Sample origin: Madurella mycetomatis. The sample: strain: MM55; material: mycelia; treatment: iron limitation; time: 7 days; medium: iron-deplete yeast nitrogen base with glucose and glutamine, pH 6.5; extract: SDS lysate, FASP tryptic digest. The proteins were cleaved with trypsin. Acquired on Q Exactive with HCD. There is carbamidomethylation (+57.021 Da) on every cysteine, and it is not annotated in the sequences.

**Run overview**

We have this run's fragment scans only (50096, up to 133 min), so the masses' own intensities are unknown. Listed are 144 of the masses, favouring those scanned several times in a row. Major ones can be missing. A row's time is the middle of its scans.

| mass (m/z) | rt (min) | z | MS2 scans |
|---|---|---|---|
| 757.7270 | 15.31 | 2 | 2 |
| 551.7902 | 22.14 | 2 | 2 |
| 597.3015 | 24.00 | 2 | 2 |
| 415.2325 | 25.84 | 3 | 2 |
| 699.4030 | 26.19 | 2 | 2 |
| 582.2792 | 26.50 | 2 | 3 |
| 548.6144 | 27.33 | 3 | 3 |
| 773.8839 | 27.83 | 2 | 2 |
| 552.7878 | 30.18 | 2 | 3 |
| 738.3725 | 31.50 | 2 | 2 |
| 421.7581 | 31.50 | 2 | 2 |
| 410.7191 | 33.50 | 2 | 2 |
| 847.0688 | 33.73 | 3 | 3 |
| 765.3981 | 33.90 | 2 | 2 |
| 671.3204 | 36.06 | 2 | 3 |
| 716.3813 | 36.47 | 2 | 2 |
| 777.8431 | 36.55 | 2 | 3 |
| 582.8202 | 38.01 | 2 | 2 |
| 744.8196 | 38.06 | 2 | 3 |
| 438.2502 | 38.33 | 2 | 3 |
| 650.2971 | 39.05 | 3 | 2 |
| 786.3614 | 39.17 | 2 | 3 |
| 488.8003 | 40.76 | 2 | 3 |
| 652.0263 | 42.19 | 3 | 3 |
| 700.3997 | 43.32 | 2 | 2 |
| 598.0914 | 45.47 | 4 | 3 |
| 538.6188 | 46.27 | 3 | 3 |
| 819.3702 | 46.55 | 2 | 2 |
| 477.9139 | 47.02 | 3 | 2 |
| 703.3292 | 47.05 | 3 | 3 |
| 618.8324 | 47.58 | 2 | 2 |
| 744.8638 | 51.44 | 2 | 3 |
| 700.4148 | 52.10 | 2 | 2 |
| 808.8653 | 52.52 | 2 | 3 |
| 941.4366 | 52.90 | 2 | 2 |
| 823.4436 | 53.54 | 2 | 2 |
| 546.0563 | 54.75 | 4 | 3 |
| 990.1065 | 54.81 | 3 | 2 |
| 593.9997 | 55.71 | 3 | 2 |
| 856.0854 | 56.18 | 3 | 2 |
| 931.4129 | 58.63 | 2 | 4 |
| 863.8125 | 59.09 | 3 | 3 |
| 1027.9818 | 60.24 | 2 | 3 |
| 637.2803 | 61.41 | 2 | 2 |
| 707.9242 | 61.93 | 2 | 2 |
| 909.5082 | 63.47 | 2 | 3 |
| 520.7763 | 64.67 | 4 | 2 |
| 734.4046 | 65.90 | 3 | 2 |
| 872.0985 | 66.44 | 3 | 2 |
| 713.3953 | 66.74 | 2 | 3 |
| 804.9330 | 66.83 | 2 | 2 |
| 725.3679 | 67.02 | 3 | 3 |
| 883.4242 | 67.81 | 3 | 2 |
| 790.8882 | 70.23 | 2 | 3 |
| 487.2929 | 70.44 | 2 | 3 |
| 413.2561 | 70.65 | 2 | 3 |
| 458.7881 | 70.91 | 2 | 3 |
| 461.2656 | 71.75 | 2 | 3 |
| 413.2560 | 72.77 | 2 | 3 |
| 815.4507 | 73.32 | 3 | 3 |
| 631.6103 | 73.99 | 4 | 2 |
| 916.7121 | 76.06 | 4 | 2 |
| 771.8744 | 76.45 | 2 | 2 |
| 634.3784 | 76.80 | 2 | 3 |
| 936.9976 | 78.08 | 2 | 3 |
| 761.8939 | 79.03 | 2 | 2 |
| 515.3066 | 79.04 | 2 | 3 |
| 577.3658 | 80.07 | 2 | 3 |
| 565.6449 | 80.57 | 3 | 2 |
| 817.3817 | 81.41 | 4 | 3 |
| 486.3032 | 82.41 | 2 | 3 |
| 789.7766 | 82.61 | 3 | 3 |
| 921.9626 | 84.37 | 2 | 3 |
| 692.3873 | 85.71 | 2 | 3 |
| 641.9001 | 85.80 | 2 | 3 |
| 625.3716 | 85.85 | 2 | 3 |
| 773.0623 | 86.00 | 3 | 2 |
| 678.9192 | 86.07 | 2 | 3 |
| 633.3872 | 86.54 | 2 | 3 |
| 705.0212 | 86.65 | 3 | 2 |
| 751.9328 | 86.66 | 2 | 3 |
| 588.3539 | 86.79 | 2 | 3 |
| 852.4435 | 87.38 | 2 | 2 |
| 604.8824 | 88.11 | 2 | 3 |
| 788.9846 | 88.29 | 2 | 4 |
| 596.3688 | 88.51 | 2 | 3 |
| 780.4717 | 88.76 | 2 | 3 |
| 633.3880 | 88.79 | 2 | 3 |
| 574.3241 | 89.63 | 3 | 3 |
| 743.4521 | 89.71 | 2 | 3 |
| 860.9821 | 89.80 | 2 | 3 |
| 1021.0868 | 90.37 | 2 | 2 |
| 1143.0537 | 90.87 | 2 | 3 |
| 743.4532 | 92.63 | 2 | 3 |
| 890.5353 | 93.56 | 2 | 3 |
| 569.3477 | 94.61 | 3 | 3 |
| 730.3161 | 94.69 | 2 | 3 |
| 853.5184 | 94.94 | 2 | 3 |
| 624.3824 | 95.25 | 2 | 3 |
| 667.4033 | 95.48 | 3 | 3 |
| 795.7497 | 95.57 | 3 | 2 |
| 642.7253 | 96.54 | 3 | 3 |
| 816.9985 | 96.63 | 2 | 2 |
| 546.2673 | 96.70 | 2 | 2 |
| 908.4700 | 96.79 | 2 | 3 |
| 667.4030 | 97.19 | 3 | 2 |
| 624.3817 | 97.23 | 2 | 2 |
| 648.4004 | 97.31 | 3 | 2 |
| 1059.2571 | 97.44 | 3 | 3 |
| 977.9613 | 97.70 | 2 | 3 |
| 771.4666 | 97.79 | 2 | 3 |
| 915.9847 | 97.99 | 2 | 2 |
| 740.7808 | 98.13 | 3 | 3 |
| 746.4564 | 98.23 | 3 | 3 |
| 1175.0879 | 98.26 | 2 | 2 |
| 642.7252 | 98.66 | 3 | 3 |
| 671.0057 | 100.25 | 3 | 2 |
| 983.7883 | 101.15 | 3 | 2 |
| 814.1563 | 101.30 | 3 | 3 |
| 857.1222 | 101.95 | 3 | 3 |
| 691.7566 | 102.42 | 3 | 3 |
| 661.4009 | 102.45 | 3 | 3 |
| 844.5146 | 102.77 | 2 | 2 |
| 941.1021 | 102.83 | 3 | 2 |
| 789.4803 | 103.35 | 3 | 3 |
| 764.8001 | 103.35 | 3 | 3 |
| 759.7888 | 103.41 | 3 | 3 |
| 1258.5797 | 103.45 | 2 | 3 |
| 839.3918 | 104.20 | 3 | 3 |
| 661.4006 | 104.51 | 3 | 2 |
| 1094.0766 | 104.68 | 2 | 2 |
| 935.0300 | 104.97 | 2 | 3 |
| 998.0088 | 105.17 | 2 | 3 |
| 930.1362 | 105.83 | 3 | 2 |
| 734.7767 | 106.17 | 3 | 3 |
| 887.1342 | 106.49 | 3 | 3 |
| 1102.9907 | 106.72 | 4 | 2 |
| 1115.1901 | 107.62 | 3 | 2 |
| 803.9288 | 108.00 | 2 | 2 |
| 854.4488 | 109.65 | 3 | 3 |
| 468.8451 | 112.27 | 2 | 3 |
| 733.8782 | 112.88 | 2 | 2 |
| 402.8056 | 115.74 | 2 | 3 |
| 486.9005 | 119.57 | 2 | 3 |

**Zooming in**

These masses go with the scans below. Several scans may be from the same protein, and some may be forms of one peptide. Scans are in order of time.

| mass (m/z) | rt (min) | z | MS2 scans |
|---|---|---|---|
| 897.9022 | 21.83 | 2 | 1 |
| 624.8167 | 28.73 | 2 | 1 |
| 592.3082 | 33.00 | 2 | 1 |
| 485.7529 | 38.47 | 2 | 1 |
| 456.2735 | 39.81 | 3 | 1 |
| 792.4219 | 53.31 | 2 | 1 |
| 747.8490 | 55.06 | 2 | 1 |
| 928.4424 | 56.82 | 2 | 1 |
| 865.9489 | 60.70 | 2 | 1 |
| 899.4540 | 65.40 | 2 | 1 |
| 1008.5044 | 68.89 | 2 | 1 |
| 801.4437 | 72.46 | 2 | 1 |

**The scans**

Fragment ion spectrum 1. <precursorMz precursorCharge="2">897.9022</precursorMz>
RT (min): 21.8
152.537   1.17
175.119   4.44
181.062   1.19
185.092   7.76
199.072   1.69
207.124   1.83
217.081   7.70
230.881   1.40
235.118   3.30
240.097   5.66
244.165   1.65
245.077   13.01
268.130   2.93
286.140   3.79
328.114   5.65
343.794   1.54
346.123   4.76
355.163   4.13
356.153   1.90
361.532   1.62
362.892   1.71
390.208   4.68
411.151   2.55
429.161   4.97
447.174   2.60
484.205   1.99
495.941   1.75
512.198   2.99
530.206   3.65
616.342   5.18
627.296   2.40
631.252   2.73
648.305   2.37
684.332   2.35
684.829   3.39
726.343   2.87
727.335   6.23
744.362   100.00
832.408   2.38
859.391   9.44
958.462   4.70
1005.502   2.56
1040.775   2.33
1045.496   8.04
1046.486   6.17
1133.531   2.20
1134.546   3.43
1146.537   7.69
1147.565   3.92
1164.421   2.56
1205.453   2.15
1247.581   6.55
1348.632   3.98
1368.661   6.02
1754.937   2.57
Peaks accounted for: 175.119 [y1 +R], 390.208 [y3 +SQ], 744.362 [y7], 859.391 [y8 +D], 958.462 [y9 +V], 1045.496 [y10 +S], 1146.537 [y11 +T], 1247.581 [y12 +T], 1348.632 [y13 +T], 245.077 [b2 +DE], 346.123 [b3 +T], 447.174 [b4 +T], 726.343 [y7-H2O], 727.335 [y7-NH3], 328.114 [b3-H2O], 429.161 [b4-H2O], 530.206 [b5-H2O], 631.252 [b6-H2O], 217.081 [a2], 355.163 [internal PGAE]
Proposed peptide: DETTTTTSVDPGAESQR, probability 99%
Source protein: Large ribosomal subunit protein mL38 (MMYC01_200680, A0A175WDH3)

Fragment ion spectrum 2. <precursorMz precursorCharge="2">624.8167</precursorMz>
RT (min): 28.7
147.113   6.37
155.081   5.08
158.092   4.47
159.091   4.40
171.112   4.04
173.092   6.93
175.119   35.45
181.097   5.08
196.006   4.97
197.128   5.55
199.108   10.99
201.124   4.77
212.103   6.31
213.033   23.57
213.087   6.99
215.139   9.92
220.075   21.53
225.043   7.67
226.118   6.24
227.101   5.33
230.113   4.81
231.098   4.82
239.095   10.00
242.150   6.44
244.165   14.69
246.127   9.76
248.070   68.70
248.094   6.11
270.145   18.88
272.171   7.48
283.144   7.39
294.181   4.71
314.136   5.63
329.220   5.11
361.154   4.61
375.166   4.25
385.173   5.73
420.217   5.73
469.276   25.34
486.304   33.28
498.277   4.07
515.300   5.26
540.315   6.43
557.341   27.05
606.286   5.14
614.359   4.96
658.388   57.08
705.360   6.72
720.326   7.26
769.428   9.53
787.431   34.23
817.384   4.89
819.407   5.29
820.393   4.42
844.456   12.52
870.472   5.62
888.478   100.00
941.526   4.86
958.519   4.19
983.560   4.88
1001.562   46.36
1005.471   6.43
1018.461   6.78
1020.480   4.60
Peaks accounted for: 175.119 [y1 +R], 486.304 [y4 +PTL], 557.341 [y5 +A], 658.388 [y6 +T], 787.431 [y7 +E], 888.478 [y8 +T], 1001.562 [y9 +I], 248.070 [b2 +SC], 361.154 [b3 +I], 158.092 [y1-NH3], 469.276 [y4-NH3], 540.315 [y5-NH3], 870.472 [y8-H2O], 983.560 [y9-H2O], 220.075 [a2], 155.081 [internal TA-H2O], 171.112 [internal PT-CO], 173.092 [internal TA], 181.097 [internal PT-H2O], 197.128 [internal IT-H2O], 199.108 [internal PT], 213.087 [internal TE-H2O], 215.139 [internal IT], 231.098 [internal TE], 270.145 [internal TAP]
Proposed peptide: SCITETAPTLR, probability 99%
Source protein: Large ribosomal subunit protein mL38 (MMYC01_200680, A0A175WDH3)

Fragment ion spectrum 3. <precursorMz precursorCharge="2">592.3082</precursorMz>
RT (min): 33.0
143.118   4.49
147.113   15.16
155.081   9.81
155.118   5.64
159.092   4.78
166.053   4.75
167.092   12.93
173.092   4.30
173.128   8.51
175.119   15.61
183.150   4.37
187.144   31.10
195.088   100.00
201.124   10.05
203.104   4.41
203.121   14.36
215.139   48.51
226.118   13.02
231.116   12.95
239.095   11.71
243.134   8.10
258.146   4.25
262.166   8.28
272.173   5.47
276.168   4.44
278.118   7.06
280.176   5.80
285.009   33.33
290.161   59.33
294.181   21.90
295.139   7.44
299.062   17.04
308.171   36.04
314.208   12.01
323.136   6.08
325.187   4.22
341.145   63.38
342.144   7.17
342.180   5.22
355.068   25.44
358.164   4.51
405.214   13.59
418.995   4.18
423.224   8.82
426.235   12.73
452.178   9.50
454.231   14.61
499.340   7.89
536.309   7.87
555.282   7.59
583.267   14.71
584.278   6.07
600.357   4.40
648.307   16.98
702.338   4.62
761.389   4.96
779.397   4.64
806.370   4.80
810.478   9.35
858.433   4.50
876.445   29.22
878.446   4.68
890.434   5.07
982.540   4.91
Peaks accounted for: 147.113 [y1 +K], 294.181 [y2 +F], 423.224 [y3 +E], 536.309 [y4 +I], 779.397 [y7 +GAD], 876.445 [y8 +P], 195.088 [b2 +HG], 308.171 [b3 +I], 648.307 [b7], 761.389 [b8 +I], 890.434 [b9 +E], 405.214 [y3-H2O], 858.433 [y8-H2O], 290.161 [b3-H2O], 167.092 [a2], 280.176 [a3], 226.118 [internal PGA], 325.187 [internal GIPG], 341.145 [internal PGAD], 454.231 [internal PGADI]
Proposed peptide: HGIPGADIEFK, probability 99%
Source protein: Large ribosomal subunit protein mL38 (MMYC01_200680, A0A175WDH3)

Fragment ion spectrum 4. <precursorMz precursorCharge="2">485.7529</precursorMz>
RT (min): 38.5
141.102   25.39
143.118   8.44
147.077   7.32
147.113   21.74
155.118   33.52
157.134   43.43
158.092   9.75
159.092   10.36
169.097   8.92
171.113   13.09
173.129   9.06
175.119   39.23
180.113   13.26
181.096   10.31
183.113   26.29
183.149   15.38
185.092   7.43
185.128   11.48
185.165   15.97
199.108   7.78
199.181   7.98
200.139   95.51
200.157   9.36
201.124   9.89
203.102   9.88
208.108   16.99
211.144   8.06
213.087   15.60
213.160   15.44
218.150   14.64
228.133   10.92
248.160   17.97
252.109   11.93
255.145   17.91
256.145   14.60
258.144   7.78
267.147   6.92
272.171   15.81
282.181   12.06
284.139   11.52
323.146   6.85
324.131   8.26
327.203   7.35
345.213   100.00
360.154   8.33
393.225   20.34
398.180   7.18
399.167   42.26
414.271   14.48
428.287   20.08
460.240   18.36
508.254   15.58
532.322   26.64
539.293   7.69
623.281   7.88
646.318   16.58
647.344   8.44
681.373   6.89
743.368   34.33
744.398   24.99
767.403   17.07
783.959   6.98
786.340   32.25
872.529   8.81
Peaks accounted for: 147.113 [y1 +K], 248.160 [y2 +T], 345.213 [y3 +P], 460.240 [y4 +D], 646.318 [y5 +W], 743.368 [y6 +P], 228.133 [b2 +NI], 327.203 [y3-H2O], 200.139 [a2], 399.167 [internal PWD], 159.092 [W immonium]
Proposed peptide: NIPWDPTK, probability 99%
Source protein: Large ribosomal subunit protein mL38 (MMYC01_200680, A0A175WDH3)

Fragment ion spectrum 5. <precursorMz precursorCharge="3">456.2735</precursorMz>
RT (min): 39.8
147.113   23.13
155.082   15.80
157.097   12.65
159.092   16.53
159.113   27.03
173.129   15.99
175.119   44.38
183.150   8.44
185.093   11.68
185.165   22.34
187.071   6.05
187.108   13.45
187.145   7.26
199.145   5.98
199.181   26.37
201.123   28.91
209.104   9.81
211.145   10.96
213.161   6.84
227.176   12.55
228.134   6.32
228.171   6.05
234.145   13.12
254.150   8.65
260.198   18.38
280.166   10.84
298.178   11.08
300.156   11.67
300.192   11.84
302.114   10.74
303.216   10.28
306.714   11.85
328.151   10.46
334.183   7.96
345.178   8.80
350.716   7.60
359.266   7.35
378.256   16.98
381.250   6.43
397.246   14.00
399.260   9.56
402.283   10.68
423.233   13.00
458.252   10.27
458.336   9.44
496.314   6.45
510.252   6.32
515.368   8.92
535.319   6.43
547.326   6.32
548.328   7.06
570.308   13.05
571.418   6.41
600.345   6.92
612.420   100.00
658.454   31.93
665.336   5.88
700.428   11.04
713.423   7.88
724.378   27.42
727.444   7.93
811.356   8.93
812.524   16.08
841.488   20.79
Peaks accounted for: 175.119 [y1 +R], 303.216 [y2 +K], 402.283 [y3 +V], 515.368 [y4 +L], 612.420 [y5 +P], 306.714 [y5++], 727.444 [y6 +D], 841.488 [y7 +N], 227.176 [b2 +IL], 199.181 [a2], 300.156 [internal LAD]
Proposed peptide: ILADINDPLVKR, probability 99%
Source protein: Large ribosomal subunit protein mL38 (MMYC01_200680, A0A175WDH3)
Apparently also in the isolation window: VGPSIVVLK/2 at m/z 456.30, with 147.113 [y1], 157.097 [b2], 254.150 [b3], 260.198 [y2], 359.266 [y3], 458.336 [y4], 571.418 [y5], 658.454 [y6], 812.524 [y8]

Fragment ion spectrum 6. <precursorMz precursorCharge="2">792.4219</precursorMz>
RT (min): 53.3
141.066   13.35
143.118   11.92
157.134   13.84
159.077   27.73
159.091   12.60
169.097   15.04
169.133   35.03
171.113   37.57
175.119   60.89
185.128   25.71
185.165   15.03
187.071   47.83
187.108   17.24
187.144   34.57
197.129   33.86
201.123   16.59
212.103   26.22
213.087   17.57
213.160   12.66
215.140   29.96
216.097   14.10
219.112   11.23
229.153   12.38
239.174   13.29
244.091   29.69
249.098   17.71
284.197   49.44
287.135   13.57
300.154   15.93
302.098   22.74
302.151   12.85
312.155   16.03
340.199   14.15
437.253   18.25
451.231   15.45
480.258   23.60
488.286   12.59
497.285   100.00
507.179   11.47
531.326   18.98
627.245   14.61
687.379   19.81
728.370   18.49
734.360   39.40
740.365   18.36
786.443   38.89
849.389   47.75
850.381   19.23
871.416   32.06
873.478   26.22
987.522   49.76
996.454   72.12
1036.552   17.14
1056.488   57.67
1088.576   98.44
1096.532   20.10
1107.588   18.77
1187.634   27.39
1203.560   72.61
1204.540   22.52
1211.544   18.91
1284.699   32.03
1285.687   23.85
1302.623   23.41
Peaks accounted for: 175.119 [y1 +R], 488.286 [y4 +LAE], 687.379 [y6 +QA], 786.443 [y7 +V], 873.478 [y8 +S], 987.522 [y9 +N], 1088.576 [y10 +T], 1187.634 [y11 +V], 1284.699 [y12 +P], 185.128 [b2 +LA], 300.154 [b3 +D], 287.135 [y2-NH3], 157.134 [a2], 312.155 [internal DPV]
Proposed peptide: LADPVTNSVQALAER, probability 99%
Source protein: 54S ribosomal protein L20, mitochondrial (MMYC01_208100, A0A175W054)

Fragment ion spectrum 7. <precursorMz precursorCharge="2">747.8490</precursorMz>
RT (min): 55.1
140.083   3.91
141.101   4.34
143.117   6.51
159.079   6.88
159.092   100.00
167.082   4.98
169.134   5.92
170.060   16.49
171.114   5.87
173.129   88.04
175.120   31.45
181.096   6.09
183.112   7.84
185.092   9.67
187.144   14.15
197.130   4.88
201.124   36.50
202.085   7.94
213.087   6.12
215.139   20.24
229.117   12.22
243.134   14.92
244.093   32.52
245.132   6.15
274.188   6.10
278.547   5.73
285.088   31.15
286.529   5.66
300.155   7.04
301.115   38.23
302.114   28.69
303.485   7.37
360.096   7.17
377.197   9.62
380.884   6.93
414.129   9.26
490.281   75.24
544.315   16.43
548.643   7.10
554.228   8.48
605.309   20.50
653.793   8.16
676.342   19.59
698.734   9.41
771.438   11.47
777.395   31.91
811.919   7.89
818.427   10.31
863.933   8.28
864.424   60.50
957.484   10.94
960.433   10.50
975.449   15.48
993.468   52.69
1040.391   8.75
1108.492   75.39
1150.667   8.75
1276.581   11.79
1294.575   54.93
Peaks accounted for: 175.120 [y1 +R], 377.197 [y3 +MA], 490.281 [y4 +L], 605.309 [y5 +D], 676.342 [y6 +A], 777.395 [y7 +T], 864.424 [y8 +S], 993.468 [y9 +E], 1108.492 [y10 +D], 1294.575 [y11 +W], 201.124 [b2 +TV], 975.449 [y9-H2O], 183.112 [b2-H2O], 173.129 [a2], 229.117 [internal DL], 245.132 [internal LM], 300.155 [internal ADL], 302.114 [internal WD], 159.092 [W immonium]
Proposed peptide: TVWDESTADLMAR, probability 99%
Source protein: Large ribosomal subunit protein mL38 (MMYC01_200680, A0A175WDH3)

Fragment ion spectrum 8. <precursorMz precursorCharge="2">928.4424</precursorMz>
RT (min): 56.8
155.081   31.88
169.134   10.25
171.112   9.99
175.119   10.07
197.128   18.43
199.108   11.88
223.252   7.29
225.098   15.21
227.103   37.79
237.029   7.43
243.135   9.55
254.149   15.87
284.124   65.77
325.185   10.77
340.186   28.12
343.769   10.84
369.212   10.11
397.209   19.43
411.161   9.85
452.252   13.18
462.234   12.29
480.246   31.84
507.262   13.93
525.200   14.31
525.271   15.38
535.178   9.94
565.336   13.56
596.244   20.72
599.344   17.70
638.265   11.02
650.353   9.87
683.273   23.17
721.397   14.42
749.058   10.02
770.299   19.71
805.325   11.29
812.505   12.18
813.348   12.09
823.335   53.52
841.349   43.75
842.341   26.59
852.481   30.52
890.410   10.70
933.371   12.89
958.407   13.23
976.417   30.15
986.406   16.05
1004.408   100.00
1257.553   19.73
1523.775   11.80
Peaks accounted for: 599.344 [y6], 852.481 [y9 +PVG], 225.098 [b2 +HS], 411.161 [b4 +AD], 525.200 [b5 +N], 596.244 [b6 +A], 683.273 [b7 +S], 770.299 [b8 +S], 841.349 [b9 +A], 1004.408 [b10 +Y], 1257.553 [b13 +PVG], 823.335 [b9-H2O], 986.406 [b10-H2O], 813.348 [a9], 976.417 [a10], 254.149 [internal PVG], 284.124 [internal GPE], 340.186 [internal PEL], 397.209 [internal GPEL], 480.246 [internal PVGPE]
Proposed peptide: HSADNASSAYPVGPELGAL, probability 99%
Source protein: Large ribosomal subunit protein mL38 (MMYC01_200680, A0A175WDH3)

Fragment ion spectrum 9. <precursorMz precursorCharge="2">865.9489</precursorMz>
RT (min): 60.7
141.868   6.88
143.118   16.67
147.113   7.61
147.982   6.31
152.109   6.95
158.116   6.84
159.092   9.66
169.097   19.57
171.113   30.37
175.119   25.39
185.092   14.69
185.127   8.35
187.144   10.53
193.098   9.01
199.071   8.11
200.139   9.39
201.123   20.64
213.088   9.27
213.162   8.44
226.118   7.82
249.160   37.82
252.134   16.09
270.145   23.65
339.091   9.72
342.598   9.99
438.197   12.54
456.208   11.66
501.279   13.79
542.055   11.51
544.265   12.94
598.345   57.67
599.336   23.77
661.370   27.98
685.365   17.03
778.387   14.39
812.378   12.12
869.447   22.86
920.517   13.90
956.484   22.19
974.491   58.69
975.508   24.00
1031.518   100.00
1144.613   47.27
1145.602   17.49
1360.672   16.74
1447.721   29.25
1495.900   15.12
Peaks accounted for: 175.119 [y1 +R], 661.370 [y5], 974.491 [y8 +PTD], 1031.518 [y9 +G], 1144.613 [y10 +I], 1360.672 [y12 +SE], 1447.721 [y13 +S], 171.113 [b2 +AV], 956.484 [y8-H2O], 143.118 [a2], 201.123 [internal IS], 213.162 [internal VI]
Proposed peptide: AVISSEIGPTDELMIR, probability 99%
Source protein: Uncharacterized protein (MMYC01_203059, A0A175W6D9)

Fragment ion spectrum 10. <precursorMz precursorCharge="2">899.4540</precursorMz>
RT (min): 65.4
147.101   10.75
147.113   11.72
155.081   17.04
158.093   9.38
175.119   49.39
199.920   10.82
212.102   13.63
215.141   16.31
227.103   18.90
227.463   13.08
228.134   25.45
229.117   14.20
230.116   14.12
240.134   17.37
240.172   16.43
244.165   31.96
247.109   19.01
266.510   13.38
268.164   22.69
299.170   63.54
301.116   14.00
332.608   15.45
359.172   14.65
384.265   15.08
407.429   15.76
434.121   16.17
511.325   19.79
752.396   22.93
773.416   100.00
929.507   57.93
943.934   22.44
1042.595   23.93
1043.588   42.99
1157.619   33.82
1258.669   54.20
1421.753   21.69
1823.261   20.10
Peaks accounted for: 175.119 [y1 +R], 773.416 [y7], 929.507 [y9 +GV], 1042.595 [y10 +L], 1157.619 [y11 +D], 1258.669 [y12 +T], 230.116 [b3 +AGT], 158.093 [y1-NH3], 212.102 [b3-H2O], 359.172 [b4-H2O], 215.141 [internal LT], 229.117 [internal DL]
Proposed peptide: AGTFYTDLGVPLTATDR, probability 99%
Source protein: Chaperone protein DnaJ (MMYC01_209355, A0A175VR86)

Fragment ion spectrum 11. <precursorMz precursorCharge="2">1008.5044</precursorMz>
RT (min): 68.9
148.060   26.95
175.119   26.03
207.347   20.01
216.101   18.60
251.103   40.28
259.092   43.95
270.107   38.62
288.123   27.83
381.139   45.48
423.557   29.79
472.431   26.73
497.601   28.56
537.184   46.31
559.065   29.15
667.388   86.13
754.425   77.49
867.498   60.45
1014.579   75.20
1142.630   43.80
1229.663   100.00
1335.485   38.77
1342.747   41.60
Peaks accounted for: 175.119 [y1 +R], 667.388 [y6], 754.425 [y7 +S], 867.498 [y8 +L], 1014.579 [y9 +F], 1142.630 [y10 +Q], 1229.663 [y11 +S], 1342.747 [y12 +L], 270.107 [b3-H2O], 259.092 [internal EE]
Proposed peptide: EGTEEQLSQFLSPQLGPR, probability 99%
Source protein: Large ribosomal subunit protein mL38 (MMYC01_200680, A0A175WDH3)

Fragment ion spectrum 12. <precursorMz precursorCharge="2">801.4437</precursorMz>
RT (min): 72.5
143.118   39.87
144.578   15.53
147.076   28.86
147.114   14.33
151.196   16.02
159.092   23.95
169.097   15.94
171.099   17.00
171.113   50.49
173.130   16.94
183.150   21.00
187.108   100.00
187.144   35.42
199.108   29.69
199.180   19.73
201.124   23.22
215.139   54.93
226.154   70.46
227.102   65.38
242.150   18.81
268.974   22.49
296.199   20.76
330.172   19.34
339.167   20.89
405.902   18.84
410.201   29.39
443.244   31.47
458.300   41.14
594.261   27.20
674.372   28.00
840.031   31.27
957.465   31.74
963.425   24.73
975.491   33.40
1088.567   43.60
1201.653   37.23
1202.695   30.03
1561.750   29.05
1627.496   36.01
Peaks accounted for: none made
Proposed peptide: not identified

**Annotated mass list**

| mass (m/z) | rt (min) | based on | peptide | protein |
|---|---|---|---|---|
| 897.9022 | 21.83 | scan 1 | DETTTTTSVDPGAESQR | Large ribosomal subunit protein mL38 (A0A175WDH3) |
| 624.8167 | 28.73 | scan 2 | SCITETAPTLR | Large ribosomal subunit protein mL38 (A0A175WDH3) |
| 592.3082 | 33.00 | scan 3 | HGIPGADIEFK | Large ribosomal subunit protein mL38 (A0A175WDH3) |
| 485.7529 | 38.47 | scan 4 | NIPWDPTK | Large ribosomal subunit protein mL38 (A0A175WDH3) |
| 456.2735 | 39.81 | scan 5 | ILADINDPLVKR | Large ribosomal subunit protein mL38 (A0A175WDH3) |
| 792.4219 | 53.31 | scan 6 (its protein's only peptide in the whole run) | LADPVTNSVQALAER | 54S ribosomal protein L20, mitochondrial (A0A175W054) (rests on one peptide) |
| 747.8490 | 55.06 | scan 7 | TVWDESTADLMAR | Large ribosomal subunit protein mL38 (A0A175WDH3) |
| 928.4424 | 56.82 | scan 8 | HSADNASSAYPVGPELGAL | Large ribosomal subunit protein mL38 (A0A175WDH3) |
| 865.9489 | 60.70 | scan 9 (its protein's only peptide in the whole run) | AVISSEIGPTDELMIR | Uncharacterized protein (A0A175W6D9) (rests on one peptide) |
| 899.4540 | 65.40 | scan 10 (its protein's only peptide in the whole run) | AGTFYTDLGVPLTATDR | Chaperone protein DnaJ (A0A175VR86) (rests on one peptide) |
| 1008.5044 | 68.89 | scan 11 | EGTEEQLSQFLSPQLGPR | Large ribosomal subunit protein mL38 (A0A175WDH3) |
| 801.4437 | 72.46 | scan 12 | unknown | - |

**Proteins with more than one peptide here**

- Scans 1, 2, 3, 4, 5, 7, 8 and 11: 8 peptides of Large ribosomal subunit protein mL38 (MMYC01_200680, A0A175WDH3). These scans cover residues 43-59, 81-98, 179-190, 260-270, 308-315, 323-341 and 410-433 of its 473 residues.